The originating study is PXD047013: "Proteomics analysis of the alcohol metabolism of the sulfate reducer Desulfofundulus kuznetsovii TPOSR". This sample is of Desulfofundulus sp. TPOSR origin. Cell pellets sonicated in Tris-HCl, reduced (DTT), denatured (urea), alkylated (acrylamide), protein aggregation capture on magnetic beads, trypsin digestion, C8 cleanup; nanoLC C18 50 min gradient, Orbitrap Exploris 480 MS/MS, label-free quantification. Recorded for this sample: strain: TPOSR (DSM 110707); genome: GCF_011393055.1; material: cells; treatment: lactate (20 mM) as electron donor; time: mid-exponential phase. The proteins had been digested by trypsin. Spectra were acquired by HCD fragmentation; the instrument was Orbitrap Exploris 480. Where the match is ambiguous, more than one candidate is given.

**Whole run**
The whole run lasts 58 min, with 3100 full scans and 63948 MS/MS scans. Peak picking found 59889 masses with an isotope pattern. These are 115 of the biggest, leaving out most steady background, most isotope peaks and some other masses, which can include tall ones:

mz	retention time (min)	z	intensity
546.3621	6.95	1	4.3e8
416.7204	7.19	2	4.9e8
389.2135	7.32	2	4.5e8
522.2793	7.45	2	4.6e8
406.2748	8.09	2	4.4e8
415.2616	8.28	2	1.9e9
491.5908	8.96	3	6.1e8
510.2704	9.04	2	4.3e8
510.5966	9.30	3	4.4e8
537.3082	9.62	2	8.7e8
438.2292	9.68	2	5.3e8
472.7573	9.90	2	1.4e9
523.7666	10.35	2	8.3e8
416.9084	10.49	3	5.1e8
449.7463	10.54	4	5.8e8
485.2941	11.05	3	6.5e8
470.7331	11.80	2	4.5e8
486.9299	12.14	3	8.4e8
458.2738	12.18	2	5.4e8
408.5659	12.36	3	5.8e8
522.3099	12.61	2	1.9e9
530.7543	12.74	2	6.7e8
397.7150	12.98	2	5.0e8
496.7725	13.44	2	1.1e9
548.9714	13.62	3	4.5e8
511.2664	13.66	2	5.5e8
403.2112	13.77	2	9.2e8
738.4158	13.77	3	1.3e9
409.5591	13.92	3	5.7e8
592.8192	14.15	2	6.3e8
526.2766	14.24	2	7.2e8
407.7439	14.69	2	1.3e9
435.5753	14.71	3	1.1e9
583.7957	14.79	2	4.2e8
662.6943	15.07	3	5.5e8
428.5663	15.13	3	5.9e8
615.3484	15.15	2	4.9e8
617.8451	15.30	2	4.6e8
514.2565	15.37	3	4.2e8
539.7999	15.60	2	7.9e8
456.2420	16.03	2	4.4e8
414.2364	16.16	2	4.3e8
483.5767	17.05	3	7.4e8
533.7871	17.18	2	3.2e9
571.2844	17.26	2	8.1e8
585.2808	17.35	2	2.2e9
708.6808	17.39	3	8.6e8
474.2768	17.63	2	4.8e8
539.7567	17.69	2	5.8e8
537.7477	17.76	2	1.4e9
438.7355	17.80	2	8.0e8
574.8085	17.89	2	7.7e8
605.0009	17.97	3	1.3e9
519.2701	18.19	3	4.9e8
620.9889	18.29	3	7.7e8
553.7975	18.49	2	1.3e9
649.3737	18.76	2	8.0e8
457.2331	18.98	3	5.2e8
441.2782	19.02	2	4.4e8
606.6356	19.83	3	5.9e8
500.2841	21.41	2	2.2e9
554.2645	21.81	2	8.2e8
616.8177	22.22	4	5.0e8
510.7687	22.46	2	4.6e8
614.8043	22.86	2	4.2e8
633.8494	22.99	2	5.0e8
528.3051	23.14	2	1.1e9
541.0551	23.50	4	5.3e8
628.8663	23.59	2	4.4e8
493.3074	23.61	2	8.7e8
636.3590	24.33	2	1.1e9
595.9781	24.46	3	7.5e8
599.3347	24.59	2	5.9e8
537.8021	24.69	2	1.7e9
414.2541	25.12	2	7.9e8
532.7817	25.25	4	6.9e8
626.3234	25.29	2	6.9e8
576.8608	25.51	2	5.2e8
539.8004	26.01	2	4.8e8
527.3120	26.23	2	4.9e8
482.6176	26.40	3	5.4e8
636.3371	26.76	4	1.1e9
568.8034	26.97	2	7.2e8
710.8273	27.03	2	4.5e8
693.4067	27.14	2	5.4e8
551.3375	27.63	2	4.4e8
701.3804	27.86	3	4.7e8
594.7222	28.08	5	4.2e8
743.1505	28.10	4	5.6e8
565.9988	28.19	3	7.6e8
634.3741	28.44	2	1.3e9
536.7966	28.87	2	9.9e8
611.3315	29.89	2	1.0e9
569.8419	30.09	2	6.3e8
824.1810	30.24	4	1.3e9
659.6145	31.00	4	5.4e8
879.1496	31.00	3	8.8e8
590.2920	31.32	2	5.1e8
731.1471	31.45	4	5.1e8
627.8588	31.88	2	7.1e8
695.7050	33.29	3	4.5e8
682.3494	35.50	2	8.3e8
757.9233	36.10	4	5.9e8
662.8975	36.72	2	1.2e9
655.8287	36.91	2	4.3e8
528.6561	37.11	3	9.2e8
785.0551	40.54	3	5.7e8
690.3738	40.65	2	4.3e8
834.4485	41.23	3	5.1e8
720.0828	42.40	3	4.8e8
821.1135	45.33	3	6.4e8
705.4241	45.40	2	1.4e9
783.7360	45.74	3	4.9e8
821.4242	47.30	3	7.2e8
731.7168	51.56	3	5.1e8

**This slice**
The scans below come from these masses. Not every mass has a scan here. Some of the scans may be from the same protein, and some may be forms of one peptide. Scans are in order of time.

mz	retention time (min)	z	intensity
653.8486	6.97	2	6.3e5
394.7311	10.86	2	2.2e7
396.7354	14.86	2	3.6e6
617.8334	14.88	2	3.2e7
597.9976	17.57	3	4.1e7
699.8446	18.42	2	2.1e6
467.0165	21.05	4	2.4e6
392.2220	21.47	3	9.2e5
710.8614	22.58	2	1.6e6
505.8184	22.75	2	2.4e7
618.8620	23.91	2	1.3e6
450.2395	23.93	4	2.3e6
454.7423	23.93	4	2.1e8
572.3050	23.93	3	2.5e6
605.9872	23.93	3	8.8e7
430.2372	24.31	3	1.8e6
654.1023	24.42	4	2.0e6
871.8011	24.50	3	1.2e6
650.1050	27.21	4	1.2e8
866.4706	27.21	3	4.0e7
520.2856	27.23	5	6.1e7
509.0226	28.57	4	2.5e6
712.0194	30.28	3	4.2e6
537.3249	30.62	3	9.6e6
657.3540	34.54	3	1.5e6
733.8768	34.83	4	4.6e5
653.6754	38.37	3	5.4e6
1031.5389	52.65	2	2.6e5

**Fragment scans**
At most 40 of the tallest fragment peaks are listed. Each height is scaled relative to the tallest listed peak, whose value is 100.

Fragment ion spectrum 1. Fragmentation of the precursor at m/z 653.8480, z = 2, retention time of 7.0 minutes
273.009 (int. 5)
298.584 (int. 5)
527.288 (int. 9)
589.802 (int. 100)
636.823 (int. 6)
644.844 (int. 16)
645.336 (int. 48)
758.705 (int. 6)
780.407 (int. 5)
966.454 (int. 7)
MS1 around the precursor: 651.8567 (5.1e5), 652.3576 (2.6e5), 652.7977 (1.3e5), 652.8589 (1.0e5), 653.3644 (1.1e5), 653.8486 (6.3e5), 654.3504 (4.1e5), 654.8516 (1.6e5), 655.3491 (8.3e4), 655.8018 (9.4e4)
Interpreted peaks: 780.41: y6; 966.45: y8; 527.29: b5; 644.84: precursor-H2O²⁺; 645.34: precursor-NH3²⁺
Peptide candidates:
1. IARGEYREGQK: 60%
Source protein: Regulatory protein, gntR family (SAMN02745219_02865, A0A1M6KF79, Desulfofundulus thermosubterraneus), if the peptide is right

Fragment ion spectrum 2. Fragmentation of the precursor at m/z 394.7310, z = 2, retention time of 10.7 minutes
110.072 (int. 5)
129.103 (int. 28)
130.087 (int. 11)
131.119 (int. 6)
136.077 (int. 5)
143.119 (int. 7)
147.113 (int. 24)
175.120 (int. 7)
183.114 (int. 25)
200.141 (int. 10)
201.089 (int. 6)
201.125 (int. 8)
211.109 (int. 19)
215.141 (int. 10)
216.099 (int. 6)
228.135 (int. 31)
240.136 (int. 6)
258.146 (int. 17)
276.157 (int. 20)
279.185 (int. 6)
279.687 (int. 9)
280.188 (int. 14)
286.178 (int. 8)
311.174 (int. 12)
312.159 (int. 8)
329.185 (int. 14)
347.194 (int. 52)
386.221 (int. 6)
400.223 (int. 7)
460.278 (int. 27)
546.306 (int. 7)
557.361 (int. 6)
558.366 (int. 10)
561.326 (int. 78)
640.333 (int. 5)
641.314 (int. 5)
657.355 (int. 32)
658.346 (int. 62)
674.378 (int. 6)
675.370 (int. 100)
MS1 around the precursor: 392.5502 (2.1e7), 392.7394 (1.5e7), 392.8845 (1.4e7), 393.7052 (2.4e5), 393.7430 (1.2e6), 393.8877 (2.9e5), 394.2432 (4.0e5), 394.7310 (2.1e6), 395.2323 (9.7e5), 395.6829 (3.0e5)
Interpreted peaks: 147.11: y1; 276.16: y2; 347.19: y3; 460.28: y4; 561.33: y5; 675.37: y6; 228.14: b2; 329.19: b3; 129.10: y1-H2O; 130.09: y1-NH3; 258.15: y2-H2O; 657.36: y6-H2O; 658.35: y6-NH3; 211.11: b2-NH3; 311.17: b3-H2O; 312.16: b3-NH3; 200.14: a2; 386.22: precursor-NH3²⁺; 201.09: internal AE; 215.14: internal TL; 216.10: internal NT; 286.18: internal TLA; 400.22: internal NTLA
Peptide candidates:
1. LNTLAEK: 98%
Source protein: ATPase, P-type (Transporting), HAD superfamily, subfamily IC (SAMN02745219_00893, A0A1M6DFN2, Desulfofundulus thermosubterraneus)

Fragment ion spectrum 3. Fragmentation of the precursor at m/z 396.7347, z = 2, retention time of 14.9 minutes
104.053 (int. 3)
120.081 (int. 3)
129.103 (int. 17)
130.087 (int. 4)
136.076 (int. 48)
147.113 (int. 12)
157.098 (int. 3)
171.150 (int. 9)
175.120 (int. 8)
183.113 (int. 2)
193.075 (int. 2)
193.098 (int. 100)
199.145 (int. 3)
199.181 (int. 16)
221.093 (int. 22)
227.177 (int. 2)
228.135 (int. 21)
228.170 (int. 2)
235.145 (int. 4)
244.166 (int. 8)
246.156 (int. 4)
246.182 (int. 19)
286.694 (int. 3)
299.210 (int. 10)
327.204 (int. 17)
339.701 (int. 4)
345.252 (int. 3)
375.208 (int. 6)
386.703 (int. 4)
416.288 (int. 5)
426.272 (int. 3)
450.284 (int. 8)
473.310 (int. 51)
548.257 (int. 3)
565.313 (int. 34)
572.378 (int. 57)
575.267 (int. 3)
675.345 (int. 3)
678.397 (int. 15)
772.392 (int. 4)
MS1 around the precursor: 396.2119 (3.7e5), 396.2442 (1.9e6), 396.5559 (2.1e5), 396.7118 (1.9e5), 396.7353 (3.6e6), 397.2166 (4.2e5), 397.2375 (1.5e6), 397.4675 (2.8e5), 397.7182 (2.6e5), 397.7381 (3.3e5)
Interpreted peaks: 147.11: y1; 246.18: y2; 345.25: y3; 416.29: y4; 473.31: y5; 572.38: y6; 286.69: y6²⁺; 221.09: b2; 129.10: y1-H2O; 130.09: y1-NH3; 228.17: y2-H2O; 193.10: a2; 157.10: internal VG; 171.15: internal VV-CO; 199.15: internal VV; 228.14: internal VGA; 327.20: internal VGAV; 136.08: Y immonium
Peptide candidates:
1. GYVGAVVK: 95%
Source protein: S-layer homology domain-containing protein (SAMN02745219_02941, A0A1M6KQ64, Desulfofundulus thermosubterraneus)

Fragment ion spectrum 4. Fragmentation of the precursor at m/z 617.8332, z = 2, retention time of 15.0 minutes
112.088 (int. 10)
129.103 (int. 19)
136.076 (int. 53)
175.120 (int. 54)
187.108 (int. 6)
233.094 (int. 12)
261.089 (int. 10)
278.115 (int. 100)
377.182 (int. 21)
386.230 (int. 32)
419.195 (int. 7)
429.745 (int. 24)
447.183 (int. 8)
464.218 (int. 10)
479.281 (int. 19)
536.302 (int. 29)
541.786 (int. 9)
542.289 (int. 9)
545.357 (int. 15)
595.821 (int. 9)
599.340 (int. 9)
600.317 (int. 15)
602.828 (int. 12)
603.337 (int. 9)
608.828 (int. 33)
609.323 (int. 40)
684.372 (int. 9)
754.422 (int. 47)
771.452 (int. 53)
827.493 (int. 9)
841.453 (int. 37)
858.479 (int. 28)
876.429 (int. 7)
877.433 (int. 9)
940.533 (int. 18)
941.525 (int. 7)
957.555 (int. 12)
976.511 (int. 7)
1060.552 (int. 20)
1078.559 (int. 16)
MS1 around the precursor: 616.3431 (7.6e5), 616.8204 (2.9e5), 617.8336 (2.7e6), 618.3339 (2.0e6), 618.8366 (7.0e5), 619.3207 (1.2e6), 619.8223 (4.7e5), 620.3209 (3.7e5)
Interpreted peaks: 175.12: y1; 545.36: y4; 771.45: y6; 386.23: y6²⁺; 858.48: y7; 429.75: y7²⁺; 957.56: y8; 479.28: y8²⁺; 536.30: y9²⁺; 278.12: b2; 377.18: b3; 464.22: b4; 1060.55: b9; 754.42: y6-NH3; 841.45: y7-NH3; 940.53: y8-NH3; 261.09: b2-NH3; 447.18: b4-NH3; 608.83: precursor-H2O²⁺; 609.32: precursor-NH3²⁺; 187.11: internal VS; 112.09: R-NH3 immonium; 136.08: Y immonium
Peptide candidates:
1. YNVSPETIRR: 99%
Source protein: Regulatory protein, gntR family (SAMN02745219_02865, A0A1M6KF79, Desulfofundulus thermosubterraneus)

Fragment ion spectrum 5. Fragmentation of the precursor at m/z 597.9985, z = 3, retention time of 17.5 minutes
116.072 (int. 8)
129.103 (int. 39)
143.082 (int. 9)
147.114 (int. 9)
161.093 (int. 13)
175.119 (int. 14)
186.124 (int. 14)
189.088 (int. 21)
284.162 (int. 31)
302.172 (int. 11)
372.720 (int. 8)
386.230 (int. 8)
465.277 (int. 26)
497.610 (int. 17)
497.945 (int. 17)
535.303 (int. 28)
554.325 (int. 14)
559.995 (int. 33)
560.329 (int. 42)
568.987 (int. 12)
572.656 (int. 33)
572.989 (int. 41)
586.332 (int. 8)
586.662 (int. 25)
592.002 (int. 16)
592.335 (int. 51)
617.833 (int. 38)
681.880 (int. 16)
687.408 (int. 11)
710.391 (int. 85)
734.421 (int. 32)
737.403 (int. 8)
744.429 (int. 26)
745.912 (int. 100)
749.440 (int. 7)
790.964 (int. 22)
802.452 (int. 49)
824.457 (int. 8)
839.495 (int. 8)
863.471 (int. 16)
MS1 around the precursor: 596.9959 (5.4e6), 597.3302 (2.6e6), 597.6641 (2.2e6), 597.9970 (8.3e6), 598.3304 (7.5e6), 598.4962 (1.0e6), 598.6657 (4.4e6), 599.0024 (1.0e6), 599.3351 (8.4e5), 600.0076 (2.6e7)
Interpreted peaks: 175.12: y1; 386.23: y6²⁺; 617.83: y10²⁺; 681.88: y11²⁺; 710.39: y12²⁺; 745.91: y13²⁺; 497.61: y13³⁺; 802.45: y14²⁺; 535.30: y14³⁺; 568.99: y15³⁺; 189.09: b2; 302.17: b3; 737.40: y13-NH3²⁺; 284.16: b3-H2O; 161.09: a2; 186.12: internal GK; 497.95: y13³⁺ 13C
Peptide candidates:
1. STLAGKYNVSPETIRR: 90%
Source protein: Regulatory protein, gntR family (SAMN02745219_02865, A0A1M6KF79, Desulfofundulus thermosubterraneus)

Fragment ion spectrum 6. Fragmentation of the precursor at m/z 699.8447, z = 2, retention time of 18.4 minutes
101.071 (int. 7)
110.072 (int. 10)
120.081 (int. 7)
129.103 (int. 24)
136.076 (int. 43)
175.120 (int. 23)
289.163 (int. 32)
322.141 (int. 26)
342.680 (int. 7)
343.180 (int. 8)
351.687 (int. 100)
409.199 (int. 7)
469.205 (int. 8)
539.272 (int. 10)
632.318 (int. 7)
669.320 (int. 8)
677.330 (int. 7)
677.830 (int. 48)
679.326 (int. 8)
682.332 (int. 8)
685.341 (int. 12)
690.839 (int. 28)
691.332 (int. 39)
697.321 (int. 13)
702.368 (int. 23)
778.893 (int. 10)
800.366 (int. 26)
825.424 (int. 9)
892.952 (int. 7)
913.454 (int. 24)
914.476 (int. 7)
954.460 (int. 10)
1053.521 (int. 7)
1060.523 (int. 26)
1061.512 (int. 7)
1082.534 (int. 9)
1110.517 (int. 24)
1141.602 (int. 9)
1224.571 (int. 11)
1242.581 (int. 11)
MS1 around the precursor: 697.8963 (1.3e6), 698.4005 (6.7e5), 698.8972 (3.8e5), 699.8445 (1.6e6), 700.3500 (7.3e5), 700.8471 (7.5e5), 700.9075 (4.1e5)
Interpreted peaks: 175.12: y1; 289.16: y2; 702.37: y5; 351.69: y5²⁺; 409.20: y6²⁺; 539.27: y8²⁺; 322.14: b3; 469.21: b4; 697.32: b6; 1110.52: b9; 1224.57: b10; 685.34: y5-NH3; 342.68: y5-H2O²⁺; 800.37: y6-NH3; 913.45: y7-NH3; 1060.52: y8-NH3; 1082.53: a9; 690.84: precursor-H2O²⁺; 691.33: precursor-NH3²⁺; 101.07: Q immonium; 120.08: F immonium; 136.08: Y immonium
Peptide candidates:
1. TGYFLDQRENR: 99%
Source protein: Methyltransferase domain-containing protein (GFC01_05470, A0A6N7IRF5, Desulfofundulus thermobenzoicus)

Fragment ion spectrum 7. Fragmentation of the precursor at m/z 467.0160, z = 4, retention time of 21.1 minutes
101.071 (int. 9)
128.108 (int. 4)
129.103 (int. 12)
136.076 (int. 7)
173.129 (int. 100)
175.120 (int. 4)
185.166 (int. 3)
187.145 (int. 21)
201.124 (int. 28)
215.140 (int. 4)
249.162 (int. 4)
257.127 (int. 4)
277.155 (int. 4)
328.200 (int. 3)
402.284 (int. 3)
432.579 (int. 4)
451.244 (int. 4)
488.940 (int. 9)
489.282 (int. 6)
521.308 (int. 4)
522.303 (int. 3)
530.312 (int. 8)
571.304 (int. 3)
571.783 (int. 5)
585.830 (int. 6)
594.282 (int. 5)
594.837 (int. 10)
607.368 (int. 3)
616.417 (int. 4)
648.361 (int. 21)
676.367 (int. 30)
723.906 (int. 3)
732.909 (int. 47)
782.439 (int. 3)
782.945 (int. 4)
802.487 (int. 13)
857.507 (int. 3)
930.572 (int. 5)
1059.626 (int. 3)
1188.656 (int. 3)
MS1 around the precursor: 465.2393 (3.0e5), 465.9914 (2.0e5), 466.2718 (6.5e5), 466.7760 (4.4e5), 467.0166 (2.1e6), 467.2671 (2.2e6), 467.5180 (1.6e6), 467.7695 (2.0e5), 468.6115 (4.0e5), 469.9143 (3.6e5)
Interpreted peaks: 175.12: y1; 402.28: y3; 616.42: y5; 802.49: y7; 930.57: y8; 1059.63: y9; 530.31: y9²⁺; 1188.66: y10; 594.84: y10²⁺; 676.37: y11²⁺; 451.24: y11³⁺; 732.91: y12²⁺; 488.94: y12³⁺; 782.44: y13²⁺; 201.12: b2; 521.31: y9-H2O²⁺; 585.83: y10-H2O²⁺; 723.91: y12-H2O²⁺; 173.13: a2; 187.15: internal TL-CO; 215.14: internal TL; 249.16: internal LY-CO; 277.16: internal LY; 136.08: Y immonium; 782.95: y13²⁺ 13C
Peptide candidates:
1. TVTVLYEEKGETLKVR: 99%
Source protein: CRISPR-associated protein Cas5h (SAMN02745219_03417, A0A1M6MEW8, Desulfofundulus thermosubterraneus)

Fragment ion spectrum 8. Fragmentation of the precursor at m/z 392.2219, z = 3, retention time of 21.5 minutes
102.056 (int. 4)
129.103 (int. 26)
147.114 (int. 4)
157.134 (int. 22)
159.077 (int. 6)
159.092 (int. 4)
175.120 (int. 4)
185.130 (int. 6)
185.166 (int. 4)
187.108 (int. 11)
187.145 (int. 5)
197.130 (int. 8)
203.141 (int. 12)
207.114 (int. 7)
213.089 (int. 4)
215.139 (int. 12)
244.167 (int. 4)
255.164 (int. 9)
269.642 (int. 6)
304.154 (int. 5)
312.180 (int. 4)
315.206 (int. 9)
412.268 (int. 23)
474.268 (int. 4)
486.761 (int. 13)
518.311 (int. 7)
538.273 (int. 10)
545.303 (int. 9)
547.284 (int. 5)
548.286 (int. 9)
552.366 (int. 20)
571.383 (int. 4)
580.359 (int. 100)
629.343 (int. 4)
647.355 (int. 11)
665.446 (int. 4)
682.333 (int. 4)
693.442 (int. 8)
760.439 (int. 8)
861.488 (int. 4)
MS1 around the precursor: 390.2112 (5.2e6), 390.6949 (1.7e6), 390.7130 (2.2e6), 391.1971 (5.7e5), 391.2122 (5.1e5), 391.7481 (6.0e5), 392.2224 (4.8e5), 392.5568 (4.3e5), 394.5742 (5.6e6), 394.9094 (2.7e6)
Interpreted peaks: 147.11: y1; 518.31: y4; 647.36: y5; 760.44: y6; 861.49: y7; 185.13: b2; 129.10: y1-H2O; 629.34: y5-H2O; 486.76: y8-H2O²⁺; 157.13: a2; 102.06: E immonium; 159.09: W immonium
Peptide candidates:
1. ALETLEGWKK: 99%
Source protein: Methylenetetrahydrofolate--tRNA-(uracil-5-)-methyltransferase TrmFO (trmFO, A0A1M6EXW7, Desulfofundulus thermosubterraneus)

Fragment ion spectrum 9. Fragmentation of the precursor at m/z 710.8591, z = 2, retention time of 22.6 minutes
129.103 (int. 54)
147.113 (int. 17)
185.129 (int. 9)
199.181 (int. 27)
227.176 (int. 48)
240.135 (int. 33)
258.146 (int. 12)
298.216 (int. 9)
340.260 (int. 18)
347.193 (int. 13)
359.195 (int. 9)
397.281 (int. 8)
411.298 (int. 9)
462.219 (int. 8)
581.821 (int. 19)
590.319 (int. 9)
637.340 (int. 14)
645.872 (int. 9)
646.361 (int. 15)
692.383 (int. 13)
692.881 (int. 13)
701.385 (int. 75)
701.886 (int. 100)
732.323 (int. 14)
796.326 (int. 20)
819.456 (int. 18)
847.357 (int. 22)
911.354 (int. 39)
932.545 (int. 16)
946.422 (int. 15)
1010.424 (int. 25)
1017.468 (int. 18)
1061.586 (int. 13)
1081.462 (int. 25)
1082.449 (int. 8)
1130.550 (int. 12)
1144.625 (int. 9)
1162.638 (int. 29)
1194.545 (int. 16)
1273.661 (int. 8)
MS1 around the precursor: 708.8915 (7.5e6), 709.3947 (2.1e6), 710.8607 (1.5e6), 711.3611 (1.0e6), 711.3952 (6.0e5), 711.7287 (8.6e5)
Interpreted peaks: nothing assigned
Peptide candidates: unidentified

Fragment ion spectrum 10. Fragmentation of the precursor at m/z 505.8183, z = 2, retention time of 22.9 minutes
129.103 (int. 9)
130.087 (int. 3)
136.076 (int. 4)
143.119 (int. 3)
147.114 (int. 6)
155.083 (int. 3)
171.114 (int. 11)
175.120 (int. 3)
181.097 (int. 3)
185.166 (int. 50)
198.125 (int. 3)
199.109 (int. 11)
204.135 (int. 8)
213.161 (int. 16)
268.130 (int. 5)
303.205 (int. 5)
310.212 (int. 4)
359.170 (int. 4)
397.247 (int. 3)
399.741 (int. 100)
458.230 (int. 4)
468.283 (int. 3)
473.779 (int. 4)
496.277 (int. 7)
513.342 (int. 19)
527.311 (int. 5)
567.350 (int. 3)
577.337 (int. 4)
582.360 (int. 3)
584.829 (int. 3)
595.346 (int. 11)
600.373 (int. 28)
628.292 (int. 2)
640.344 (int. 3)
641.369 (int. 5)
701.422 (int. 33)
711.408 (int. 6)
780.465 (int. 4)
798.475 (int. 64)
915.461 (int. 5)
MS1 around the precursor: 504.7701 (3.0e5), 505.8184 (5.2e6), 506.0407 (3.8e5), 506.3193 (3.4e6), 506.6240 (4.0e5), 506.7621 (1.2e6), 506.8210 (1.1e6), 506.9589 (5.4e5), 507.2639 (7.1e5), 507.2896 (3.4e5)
Interpreted peaks: 147.11: y1; 204.14: y2; 303.21: y3; 513.34: y5; 600.37: y6; 701.42: y7; 798.48: y8; 399.74: y8²⁺; 213.16: b2; 310.21: b3; 595.35: b6; 129.10: y1-H2O; 130.09: y1-NH3; 582.36: y6-H2O; 780.47: y8-H2O; 577.34: b6-H2O; 185.17: a2; 567.35: a6; 171.11: internal PT-CO; 181.10: internal PT-H2O; 199.11: internal PT; 397.25: internal SPLV; 496.28: internal PTSPL
Peptide candidates:
1. VLPTSPLVGK: 99%
Source protein: Regulatory protein, gntR family (SAMN02745219_02865, A0A1M6KF79, Desulfofundulus thermosubterraneus)

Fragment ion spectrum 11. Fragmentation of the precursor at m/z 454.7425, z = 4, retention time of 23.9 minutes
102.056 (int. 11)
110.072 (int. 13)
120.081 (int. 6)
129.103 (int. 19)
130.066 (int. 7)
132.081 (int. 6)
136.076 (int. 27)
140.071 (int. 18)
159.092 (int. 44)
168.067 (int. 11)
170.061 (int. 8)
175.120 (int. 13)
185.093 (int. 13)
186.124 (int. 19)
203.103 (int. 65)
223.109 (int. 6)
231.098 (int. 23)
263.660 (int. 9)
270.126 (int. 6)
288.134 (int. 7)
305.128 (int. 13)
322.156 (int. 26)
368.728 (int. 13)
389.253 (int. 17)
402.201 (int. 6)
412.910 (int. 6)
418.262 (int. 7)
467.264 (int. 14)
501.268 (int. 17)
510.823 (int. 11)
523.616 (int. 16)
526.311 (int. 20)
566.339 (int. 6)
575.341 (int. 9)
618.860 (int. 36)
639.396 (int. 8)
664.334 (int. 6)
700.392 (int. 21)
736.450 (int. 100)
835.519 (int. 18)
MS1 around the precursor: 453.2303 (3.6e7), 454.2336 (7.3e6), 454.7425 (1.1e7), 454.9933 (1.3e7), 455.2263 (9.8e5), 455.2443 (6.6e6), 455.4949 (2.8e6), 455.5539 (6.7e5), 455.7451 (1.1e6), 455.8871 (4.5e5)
Interpreted peaks: 175.12: y1; 389.25: y3; 526.31: y4; 263.66: y4²⁺; 639.40: y5; 736.45: y6; 368.73: y6²⁺; 835.52: y7; 418.26: y7²⁺; 510.82: y9²⁺; 575.34: y10²⁺; 618.86: y11²⁺; 412.91: y11³⁺; 700.39: y12²⁺; 467.26: y12³⁺; 231.10: b2; 186.12: y3-H2O²⁺; 566.34: y10-H2O²⁺; 203.10: a2; 402.20: internal SEGK; 102.06: E immonium; 110.07: H immonium; 136.08: Y immonium; 159.09: W immonium
Peptide candidates:
1. TEWYSEGKVPLHTLR: 99%
Source protein: Small ribosomal subunit protein uS3 (rpsC, A0A1M6G884, Desulfofundulus thermosubterraneus)

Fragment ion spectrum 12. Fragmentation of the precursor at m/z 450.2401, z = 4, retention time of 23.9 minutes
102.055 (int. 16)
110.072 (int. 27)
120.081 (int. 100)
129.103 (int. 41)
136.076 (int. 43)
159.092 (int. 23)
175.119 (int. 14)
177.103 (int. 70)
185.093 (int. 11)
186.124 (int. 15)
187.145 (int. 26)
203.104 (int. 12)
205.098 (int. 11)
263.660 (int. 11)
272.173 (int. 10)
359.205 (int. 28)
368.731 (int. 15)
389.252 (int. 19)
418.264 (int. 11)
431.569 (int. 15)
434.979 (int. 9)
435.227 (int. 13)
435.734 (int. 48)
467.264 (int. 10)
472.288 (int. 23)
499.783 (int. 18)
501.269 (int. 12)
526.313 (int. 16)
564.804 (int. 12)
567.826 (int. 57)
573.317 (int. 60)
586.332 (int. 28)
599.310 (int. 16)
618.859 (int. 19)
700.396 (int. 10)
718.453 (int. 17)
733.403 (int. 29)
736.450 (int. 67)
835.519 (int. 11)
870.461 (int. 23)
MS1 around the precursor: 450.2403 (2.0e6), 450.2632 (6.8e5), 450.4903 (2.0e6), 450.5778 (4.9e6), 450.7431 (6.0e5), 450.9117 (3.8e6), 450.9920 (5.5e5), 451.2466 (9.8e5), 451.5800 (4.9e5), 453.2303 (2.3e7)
Interpreted peaks: 175.12: y1; 389.25: y3; 526.31: y4; 263.66: y4²⁺; 736.45: y6; 368.73: y6²⁺; 835.52: y7; 418.26: y7²⁺; 618.86: y11²⁺; 700.40: y12²⁺; 467.26: y12³⁺; 186.12: y3-H2O²⁺; 185.09: a2; 102.06: E immonium; 110.07: H immonium; 136.08: Y immonium; 159.09: W immonium
Peptide candidates:
1. T(-h2o)EWYSEGKVPLHTLR: 45%
2. TE(-h2o)WYSEGKVPLHTLR: 45%
Localization is not certain.
Source protein: Small ribosomal subunit protein uS3 (rpsC, A0A1M6G884, Desulfofundulus thermosubterraneus)

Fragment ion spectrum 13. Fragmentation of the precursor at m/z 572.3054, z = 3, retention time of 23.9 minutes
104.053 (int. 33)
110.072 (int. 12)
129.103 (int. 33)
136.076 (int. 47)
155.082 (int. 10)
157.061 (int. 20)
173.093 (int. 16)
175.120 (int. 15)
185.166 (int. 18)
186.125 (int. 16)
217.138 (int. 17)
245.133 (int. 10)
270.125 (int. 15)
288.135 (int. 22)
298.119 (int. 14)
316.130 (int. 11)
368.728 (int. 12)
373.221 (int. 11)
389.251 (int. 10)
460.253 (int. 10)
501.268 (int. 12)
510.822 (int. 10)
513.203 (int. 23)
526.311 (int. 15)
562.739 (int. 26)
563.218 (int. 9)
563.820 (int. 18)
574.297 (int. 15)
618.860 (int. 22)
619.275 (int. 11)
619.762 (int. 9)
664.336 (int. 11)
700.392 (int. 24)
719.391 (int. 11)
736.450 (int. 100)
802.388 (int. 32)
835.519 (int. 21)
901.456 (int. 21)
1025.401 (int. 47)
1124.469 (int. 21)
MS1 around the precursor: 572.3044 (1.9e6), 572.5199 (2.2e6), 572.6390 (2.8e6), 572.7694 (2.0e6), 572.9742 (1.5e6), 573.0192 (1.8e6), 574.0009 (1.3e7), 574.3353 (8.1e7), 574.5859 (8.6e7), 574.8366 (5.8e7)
Relative to scan 11, the neutral mass is about 101.05 Da lighter. The two peak together, so the shorter may have broken off the longer in the ion source. The peaks in common include that scan's y3, y4, y6, y6²⁺, y7, y9²⁺, y11²⁺ and y12²⁺.
Interpreted peaks: 175.12: y1; 389.25: y3; 526.31: y4; 736.45: y6; 368.73: y6²⁺; 835.52: y7; 510.82: y9²⁺; 618.86: y11²⁺; 700.39: y12²⁺; 316.13: b2; 186.13: y3-H2O²⁺; 298.12: b2-H2O; 288.14: a2; 110.07: H immonium; 136.08: Y immonium
Peptide candidates:
1. EWYSEGKVPLHTLR: 99%
Source protein: Small ribosomal subunit protein uS3 (rpsC, A0A1M6G884, Desulfofundulus thermosubterraneus)

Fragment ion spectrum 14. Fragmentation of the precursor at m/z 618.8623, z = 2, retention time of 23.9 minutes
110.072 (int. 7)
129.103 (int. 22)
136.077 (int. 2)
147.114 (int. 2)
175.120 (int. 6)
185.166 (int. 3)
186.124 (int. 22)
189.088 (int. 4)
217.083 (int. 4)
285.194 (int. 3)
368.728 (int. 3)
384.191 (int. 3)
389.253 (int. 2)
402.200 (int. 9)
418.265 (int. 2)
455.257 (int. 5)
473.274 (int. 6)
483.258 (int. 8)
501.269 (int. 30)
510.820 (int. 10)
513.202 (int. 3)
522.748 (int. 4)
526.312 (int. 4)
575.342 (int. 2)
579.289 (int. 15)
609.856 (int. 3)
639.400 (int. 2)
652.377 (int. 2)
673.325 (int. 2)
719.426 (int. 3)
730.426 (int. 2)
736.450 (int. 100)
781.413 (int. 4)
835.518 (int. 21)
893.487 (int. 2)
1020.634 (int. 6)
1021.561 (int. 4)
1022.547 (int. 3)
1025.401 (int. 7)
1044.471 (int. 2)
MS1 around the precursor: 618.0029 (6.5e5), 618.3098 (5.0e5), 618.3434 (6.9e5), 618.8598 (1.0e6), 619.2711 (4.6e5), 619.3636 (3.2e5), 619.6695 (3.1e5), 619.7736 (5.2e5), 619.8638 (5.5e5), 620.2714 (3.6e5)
Against scan 13, this peptide measures about 478.18 Da lighter. The two peak together, so the shorter may have broken off the longer in the ion source. Recurring here: that scan's y1, y3, y4, y6, y6²⁺, y7 and y9²⁺.
Interpreted peaks: 175.12: y1; 389.25: y3; 526.31: y4; 639.40: y5; 736.45: y6; 368.73: y6²⁺; 835.52: y7; 418.27: y7²⁺; 1020.63: y9; 510.82: y9²⁺; 575.34: y10²⁺; 217.08: b2; 402.20: b4; 501.27: b5; 719.43: y6-NH3; 384.19: b4-H2O; 483.26: b5-H2O; 189.09: a2; 473.27: a5; 609.86: precursor-H2O²⁺; 186.12: internal GK; 285.19: internal GKV; 110.07: H immonium
Peptide candidates:
1. SEGKVPLHTLR: 99%
Source protein: Small ribosomal subunit protein uS3 (rpsC, A0A1M6G884, Desulfofundulus thermosubterraneus)

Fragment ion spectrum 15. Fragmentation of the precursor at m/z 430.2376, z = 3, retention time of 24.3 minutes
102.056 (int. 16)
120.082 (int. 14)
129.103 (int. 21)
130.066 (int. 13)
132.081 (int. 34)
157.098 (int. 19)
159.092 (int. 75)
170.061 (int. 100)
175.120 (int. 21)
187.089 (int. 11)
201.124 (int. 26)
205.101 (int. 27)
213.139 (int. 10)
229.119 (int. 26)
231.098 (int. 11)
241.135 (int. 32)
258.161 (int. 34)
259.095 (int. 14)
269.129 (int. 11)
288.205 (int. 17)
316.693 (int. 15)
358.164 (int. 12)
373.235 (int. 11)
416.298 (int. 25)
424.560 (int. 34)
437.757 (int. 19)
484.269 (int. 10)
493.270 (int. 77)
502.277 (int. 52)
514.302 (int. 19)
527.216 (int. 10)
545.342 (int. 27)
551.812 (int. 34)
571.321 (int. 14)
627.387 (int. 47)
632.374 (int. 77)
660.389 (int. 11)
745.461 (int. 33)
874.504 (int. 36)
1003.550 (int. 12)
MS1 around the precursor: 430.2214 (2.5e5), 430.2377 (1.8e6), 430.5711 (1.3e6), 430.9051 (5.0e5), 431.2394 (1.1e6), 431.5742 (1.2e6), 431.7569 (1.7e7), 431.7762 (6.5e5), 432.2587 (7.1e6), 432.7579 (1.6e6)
Interpreted peaks: 175.12: y1; 288.21: y2; 416.30: y3; 545.34: y4; 632.37: y5; 316.69: y5²⁺; 745.46: y6; 373.24: y6²⁺; 874.50: y7; 437.76: y7²⁺; 1003.55: y8; 502.28: y8²⁺; 551.81: y9²⁺; 493.27: y8-H2O²⁺; 258.16: a2; 424.56: precursor-NH3³⁺; 201.12: internal LS; 229.12: internal VE; 231.10: internal EE-CO; 259.10: internal EE; 358.16: internal VEE; 102.06: E immonium; 159.09: W immonium
Peptide candidates:
1. WVEELSEKIR: 99%
Source protein: CRISPR-associated protein Cas5h (SAMN02745219_03417, A0A1M6MEW8, Desulfofundulus thermosubterraneus)

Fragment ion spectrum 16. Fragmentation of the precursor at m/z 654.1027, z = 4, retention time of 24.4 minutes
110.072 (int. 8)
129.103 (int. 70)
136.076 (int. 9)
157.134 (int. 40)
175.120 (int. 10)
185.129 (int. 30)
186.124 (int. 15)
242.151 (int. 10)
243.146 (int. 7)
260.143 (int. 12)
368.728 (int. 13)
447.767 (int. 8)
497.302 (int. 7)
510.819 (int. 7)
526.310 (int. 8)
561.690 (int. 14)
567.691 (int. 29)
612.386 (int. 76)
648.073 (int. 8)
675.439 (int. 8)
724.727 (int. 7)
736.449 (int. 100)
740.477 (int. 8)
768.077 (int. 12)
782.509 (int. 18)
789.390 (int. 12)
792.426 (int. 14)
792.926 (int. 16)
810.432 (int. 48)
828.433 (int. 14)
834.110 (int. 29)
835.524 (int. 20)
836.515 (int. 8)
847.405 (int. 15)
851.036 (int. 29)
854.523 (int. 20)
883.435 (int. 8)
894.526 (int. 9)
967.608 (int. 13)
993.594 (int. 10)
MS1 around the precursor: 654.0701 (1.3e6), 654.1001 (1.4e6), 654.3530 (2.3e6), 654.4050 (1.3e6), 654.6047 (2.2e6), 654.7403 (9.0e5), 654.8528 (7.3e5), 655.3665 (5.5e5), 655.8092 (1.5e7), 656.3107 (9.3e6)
Interpreted peaks: 175.12: y1; 526.31: y4; 736.45: y6; 368.73: y6²⁺; 835.52: y7; 510.82: y9²⁺; 724.73: y18³⁺; 810.43: y21³⁺; 834.11: y22³⁺; 185.13: b2; 242.15: b3; 186.12: y3-H2O²⁺; 792.43: y13-H2O²⁺; 157.13: a2; 110.07: H immonium; 136.08: Y immonium; 792.93: y13-H2O²⁺ 13C
Peptide candidates:
1. LAGAEIARTEW(ox)YSEGKVPLHTLR: 35%
Source protein: Small ribosomal subunit protein uS3 (rpsC, A0A1M6G884, Desulfofundulus thermosubterraneus), if the peptide is right

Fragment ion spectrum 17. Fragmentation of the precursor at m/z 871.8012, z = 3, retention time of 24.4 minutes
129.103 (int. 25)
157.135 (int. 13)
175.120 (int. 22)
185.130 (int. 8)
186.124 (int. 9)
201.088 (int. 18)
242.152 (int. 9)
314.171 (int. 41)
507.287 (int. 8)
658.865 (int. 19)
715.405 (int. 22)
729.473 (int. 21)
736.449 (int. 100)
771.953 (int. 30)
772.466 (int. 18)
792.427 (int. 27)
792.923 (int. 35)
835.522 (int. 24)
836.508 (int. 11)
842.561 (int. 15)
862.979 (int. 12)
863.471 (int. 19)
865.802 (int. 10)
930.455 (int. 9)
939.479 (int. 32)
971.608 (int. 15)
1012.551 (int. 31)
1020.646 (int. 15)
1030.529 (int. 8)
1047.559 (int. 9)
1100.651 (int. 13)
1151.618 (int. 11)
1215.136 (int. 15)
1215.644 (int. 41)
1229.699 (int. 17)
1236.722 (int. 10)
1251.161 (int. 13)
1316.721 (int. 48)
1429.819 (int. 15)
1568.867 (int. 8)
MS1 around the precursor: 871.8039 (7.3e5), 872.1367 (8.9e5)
Interpreted peaks: 175.12: y1; 736.45: y6; 835.52: y7; 1020.65: y9; 1236.72: y11; 1215.14: y21²⁺; 185.13: b2; 242.15: b3; 1012.55: b10; 939.48: b17²⁺; 186.12: y3-H2O²⁺; 792.43: y13-H2O²⁺; 792.92: y13-NH3²⁺; 930.46: b17-H2O²⁺; 157.14: a2; 865.80: precursor-H2O³⁺; 201.09: internal AE; 314.17: internal AEI; 1215.64: y21²⁺ 13C
Peptide candidates:
1. LAGAEIARTEW(ox)YSEGKVPLHTLR: 40%
Source protein: Small ribosomal subunit protein uS3 (rpsC, A0A1M6G884, Desulfofundulus thermosubterraneus), if the peptide is right

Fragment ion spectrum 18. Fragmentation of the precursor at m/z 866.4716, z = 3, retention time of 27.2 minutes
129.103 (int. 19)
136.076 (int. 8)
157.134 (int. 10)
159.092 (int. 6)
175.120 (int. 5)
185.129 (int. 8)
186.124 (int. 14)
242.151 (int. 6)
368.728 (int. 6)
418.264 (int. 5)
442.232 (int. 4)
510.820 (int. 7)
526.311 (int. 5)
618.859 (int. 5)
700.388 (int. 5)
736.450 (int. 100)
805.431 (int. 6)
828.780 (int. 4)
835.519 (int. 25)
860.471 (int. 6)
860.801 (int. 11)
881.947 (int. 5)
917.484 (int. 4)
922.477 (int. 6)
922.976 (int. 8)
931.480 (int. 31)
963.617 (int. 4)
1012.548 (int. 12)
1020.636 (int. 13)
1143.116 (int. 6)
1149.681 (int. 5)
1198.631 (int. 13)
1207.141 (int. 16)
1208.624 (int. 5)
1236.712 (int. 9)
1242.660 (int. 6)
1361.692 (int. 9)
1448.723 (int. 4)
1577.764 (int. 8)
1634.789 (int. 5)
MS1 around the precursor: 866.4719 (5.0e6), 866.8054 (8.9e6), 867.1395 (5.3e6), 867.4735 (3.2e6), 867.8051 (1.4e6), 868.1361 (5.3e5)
Against scan 11, this peptide measures about 781.45 Da heavier. Shared peaks include that scan's y4, y6, y6²⁺, y7, y7²⁺, y9²⁺, y11²⁺ and y12²⁺. Shifted by that mass: that scan's b2 to 1012.55 (b10 here).
Interpreted peaks: 175.12: y1; 526.31: y4; 736.45: y6; 368.73: y6²⁺; 835.52: y7; 418.26: y7²⁺; 963.62: y8; 1020.64: y9; 510.82: y9²⁺; 1149.68: y10; 1236.71: y11; 618.86: y11²⁺; 700.39: y12²⁺; 1143.12: y19²⁺; 1207.14: y21²⁺; 1242.66: y22²⁺; 828.78: y22³⁺; 185.13: b2; 242.15: b3; 442.23: b5; 1012.55: b10; 1198.63: b11; 1361.69: b12; 1448.72: b13; 1577.76: b14; 1634.79: b15; 881.95: b16²⁺; 931.48: b17²⁺; 186.12: y3-H2O²⁺; 922.48: b17-H2O²⁺; 157.13: a2; 860.47: precursor-H2O³⁺; 860.80: precursor-NH3³⁺; 136.08: Y immonium; 159.09: W immonium; 922.98: b17-H2O²⁺ 13C
Peptide candidates:
1. LAGAEIARTEWYSEGKVPLHTLR: 99%
Source protein: Small ribosomal subunit protein uS3 (rpsC, A0A1M6G884, Desulfofundulus thermosubterraneus)

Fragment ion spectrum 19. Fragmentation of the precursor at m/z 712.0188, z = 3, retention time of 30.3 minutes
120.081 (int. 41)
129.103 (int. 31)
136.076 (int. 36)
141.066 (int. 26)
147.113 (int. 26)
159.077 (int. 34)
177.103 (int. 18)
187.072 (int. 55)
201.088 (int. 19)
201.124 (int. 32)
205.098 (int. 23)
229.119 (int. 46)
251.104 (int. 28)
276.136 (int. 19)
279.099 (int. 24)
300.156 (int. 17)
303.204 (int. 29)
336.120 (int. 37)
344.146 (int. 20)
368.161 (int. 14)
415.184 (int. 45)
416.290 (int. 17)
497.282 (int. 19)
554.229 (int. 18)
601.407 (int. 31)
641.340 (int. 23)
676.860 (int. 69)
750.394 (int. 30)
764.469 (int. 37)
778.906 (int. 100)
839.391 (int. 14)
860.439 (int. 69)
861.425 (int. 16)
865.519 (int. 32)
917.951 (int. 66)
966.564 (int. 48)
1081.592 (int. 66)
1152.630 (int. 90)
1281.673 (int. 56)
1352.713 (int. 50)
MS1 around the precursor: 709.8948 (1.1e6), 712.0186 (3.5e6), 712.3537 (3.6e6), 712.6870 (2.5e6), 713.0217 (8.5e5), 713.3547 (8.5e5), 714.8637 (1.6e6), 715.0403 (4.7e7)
Interpreted peaks: 147.11: y1; 303.20: y3; 416.29: y4; 601.41: y6; 764.47: y7; 865.52: y8; 966.56: y9; 1081.59: y10; 1152.63: y11; 1281.67: y12; 641.34: y12²⁺; 1352.71: y13; 676.86: y13²⁺; 750.39: y14²⁺; 778.91: y15²⁺; 860.44: y16²⁺; 917.95: y17²⁺; 187.07: b2; 300.16: b3; 415.18: b4; 129.10: y1-H2O; 159.08: a2; 177.10: internal GF-CO; 201.09: internal AE; 201.12: internal DI-CO; 205.10: internal GF; 229.12: internal DI; 251.10: internal DY-CO; 276.14: internal GFA; 279.10: internal DY; 336.12: internal DYG; 344.15: internal DID; 368.16: internal YGF; 120.08: F immonium; 136.08: Y immonium
Peptide candidates:
1. ADIDYGFAEADTTYGKIGVK: 99%
Source protein: Small ribosomal subunit protein uS3 (rpsC, A0A1M6G884, Desulfofundulus thermosubterraneus)

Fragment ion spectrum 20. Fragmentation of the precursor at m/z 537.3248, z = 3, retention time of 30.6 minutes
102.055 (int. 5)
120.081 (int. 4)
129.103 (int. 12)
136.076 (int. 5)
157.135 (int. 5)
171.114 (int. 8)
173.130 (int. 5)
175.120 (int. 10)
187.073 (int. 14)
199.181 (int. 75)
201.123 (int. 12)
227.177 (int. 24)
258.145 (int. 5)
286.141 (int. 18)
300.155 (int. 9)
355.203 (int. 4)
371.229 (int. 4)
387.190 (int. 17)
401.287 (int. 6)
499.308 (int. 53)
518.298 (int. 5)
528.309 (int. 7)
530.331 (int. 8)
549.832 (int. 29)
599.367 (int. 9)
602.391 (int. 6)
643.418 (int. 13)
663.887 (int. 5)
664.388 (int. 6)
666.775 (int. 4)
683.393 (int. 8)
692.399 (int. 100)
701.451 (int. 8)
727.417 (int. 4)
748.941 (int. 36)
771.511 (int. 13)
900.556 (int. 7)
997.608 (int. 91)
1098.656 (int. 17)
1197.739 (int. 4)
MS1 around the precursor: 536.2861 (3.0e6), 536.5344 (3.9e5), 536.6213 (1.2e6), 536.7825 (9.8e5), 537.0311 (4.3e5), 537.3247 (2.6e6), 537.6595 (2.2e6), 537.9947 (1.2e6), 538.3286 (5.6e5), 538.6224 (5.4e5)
Interpreted peaks: nothing assigned
Peptide candidates: no reliable match

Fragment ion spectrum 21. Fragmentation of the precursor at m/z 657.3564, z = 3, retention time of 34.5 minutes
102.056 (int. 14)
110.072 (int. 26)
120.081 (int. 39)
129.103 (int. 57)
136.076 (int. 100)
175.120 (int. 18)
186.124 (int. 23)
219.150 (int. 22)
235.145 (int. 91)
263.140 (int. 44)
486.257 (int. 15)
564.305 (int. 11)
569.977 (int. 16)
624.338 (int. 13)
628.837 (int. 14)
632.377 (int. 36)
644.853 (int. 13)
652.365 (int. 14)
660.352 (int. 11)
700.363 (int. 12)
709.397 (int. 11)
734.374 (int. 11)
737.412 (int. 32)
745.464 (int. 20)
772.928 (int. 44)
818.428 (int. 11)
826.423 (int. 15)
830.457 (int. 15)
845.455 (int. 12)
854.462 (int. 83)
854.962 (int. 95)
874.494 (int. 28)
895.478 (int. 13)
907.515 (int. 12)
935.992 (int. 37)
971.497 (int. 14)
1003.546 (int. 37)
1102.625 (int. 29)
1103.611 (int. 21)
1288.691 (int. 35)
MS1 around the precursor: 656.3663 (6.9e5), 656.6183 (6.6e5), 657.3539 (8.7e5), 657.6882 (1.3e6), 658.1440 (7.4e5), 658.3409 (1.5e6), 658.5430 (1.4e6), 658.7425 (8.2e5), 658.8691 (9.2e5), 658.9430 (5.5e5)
Against scan 15, this peptide measures about 681.36 Da heavier. The peaks in common include that scan's y1, y5, y6 and y8.
Interpreted peaks: 175.12: y1; 632.38: y5; 745.46: y6; 1003.55: y8; 1102.63: y9; 1288.69: y10; 644.85: y10²⁺; 737.41: y12²⁺; 772.93: y13²⁺; 854.46: y14²⁺; 569.98: y14³⁺; 935.99: y15²⁺; 263.14: b2; 845.46: y14-H2O²⁺; 235.15: a2; 186.12: internal GK; 102.06: E immonium; 136.08: Y immonium; 854.96: y14²⁺ 13C
Peptide candidates:
1. VYYAGKWVEELSEKIR: 99%
Source protein: CRISPR-associated protein Cas5h (SAMN02745219_03417, A0A1M6MEW8, Desulfofundulus thermosubterraneus)

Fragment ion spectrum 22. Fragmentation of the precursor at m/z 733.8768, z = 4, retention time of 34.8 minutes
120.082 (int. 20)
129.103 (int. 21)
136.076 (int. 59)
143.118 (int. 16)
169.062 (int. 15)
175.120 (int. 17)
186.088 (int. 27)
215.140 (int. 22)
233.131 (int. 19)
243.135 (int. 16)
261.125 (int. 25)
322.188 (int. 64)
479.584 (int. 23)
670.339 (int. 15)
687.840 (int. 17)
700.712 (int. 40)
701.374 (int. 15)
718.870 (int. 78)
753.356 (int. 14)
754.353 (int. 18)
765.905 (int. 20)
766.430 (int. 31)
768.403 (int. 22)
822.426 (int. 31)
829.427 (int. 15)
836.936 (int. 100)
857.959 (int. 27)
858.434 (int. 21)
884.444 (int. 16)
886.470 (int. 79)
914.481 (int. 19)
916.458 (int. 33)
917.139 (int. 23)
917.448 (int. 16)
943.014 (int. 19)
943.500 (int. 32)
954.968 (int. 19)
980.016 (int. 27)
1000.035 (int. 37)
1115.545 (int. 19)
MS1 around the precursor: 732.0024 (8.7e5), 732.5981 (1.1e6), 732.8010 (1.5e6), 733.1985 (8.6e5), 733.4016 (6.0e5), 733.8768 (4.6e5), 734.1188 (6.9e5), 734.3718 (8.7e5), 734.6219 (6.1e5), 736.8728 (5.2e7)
Interpreted peaks: 175.12: y1; 836.94: y13²⁺; 886.47: y14²⁺; 943.01: y15²⁺; 1000.04: y16²⁺; 753.36: b8-H2O; 120.08: F immonium; 136.08: Y immonium
Peptide candidates:
1. QDNAAGTLYNLVGFQTHLKWDEQKR: 60%
Source protein: Methylenetetrahydrofolate--tRNA-(uracil-5-)-methyltransferase TrmFO (trmFO, A0A1M6EXW7, Desulfofundulus thermosubterraneus), if the peptide is right

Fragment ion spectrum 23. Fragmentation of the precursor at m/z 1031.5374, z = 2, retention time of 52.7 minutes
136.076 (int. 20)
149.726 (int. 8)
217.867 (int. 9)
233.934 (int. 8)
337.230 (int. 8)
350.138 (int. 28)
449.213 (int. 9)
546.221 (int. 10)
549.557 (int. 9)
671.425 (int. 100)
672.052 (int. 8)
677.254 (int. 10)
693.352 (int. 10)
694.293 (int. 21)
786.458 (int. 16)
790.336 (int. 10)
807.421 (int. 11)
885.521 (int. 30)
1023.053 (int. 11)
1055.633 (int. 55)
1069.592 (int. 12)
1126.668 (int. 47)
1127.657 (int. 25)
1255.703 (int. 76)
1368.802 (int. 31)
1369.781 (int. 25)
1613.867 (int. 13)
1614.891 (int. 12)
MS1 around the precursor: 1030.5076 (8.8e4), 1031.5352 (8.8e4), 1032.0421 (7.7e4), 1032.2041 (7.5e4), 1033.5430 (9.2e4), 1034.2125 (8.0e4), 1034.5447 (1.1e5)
Interpreted peaks: 786.46: y6; 1126.67: y9; 1255.70: y10; 1368.80: y11; 677.25: b6-NH3; 790.34: b7-NH3
Peptide candidates:
1. TSQM(ox)TELENLINDLIRR: 80%
Source protein: Small GTP-binding protein domain-containing protein (SAMN02745219_00067, A0A1M6A9Q4, Desulfofundulus thermosubterraneus), if the peptide is right

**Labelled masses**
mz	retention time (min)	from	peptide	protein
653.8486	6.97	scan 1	IARGEYREGQK (uncertain)	Regulatory protein, gntR family (A0A1M6KF79), if the peptide is right
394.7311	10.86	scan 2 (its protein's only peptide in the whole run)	LNTLAEK	ATPase, P-type (Transporting), HAD superfamily, subfamily IC (A0A1M6DFN2) (rests on one peptide)
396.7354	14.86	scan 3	GYVGAVVK	S-layer homology domain-containing protein (A0A1M6KQ64)
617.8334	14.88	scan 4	YNVSPETIRR	Regulatory protein, gntR family (A0A1M6KF79)
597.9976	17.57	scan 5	STLAGKYNVSPETIRR	Regulatory protein, gntR family (A0A1M6KF79)
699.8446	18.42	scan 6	TGYFLDQRENR	Methyltransferase domain-containing protein (A0A6N7IRF5)
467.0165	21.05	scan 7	TVTVLYEEKGETLKVR	CRISPR-associated protein Cas5h (A0A1M6MEW8)
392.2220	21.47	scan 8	ALETLEGWKK	trmFO
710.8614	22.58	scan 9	unknown	-
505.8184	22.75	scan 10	VLPTSPLVGK	Regulatory protein, gntR family (A0A1M6KF79)
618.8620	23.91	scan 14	SEGKVPLHTLR	rpsC
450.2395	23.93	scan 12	T(-h2o)EWYSEGKVPLHTLR (site uncertain)	rpsC
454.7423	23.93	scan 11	TEWYSEGKVPLHTLR	rpsC
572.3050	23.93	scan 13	EWYSEGKVPLHTLR	rpsC
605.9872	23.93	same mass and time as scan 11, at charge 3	TEWYSEGKVPLHTLR	rpsC
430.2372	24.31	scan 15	WVEELSEKIR	CRISPR-associated protein Cas5h (A0A1M6MEW8)
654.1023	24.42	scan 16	LAGAEIARTEW(ox)YSEGKVPLHTLR (only a guess)	rpsC, if the peptide is right
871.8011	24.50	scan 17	LAGAEIARTEW(ox)YSEGKVPLHTLR (only a guess)	rpsC, if the peptide is right
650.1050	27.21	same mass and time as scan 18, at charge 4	LAGAEIARTEWYSEGKVPLHTLR	rpsC
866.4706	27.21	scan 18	LAGAEIARTEWYSEGKVPLHTLR	rpsC
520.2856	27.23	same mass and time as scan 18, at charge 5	LAGAEIARTEWYSEGKVPLHTLR	rpsC
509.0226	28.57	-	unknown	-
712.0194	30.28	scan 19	ADIDYGFAEADTTYGKIGVK	rpsC
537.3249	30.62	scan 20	unknown	-
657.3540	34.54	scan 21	VYYAGKWVEELSEKIR	CRISPR-associated protein Cas5h (A0A1M6MEW8)
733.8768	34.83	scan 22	QDNAAGTLYNLVGFQTHLKWDEQKR (uncertain)	trmFO, if the peptide is right
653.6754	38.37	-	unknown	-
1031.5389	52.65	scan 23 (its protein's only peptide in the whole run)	TSQM(ox)TELENLINDLIRR (uncertain)	Small GTP-binding protein domain-containing protein (A0A1M6A9Q4), if the peptide is right (rests on one peptide)

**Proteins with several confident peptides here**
- Scans 4, 5 and 10: 3 peptides of Regulatory protein, gntR family (SAMN02745219_02865, A0A1M6KF79, Desulfofundulus thermosubterraneus). These scans cover residues 38-53 and 140-149 of its 212 residues. Scan 1 may belong here too.
- Scans 7, 15 and 21: 3 peptides of CRISPR-associated protein Cas5h (SAMN02745219_03417, A0A1M6MEW8, Desulfofundulus thermosubterraneus). These scans cover residues 112-127 and 206-221 of its 244 residues.
- Scans 11, 12, 13, 14, 18 and 19: 5 peptides of Small ribosomal subunit protein uS3 (rpsC, A0A1M6G884, Desulfofundulus thermosubterraneus). These scans cover residues 157-199 of its 229 residues. Scans 16 and 17 may belong here too.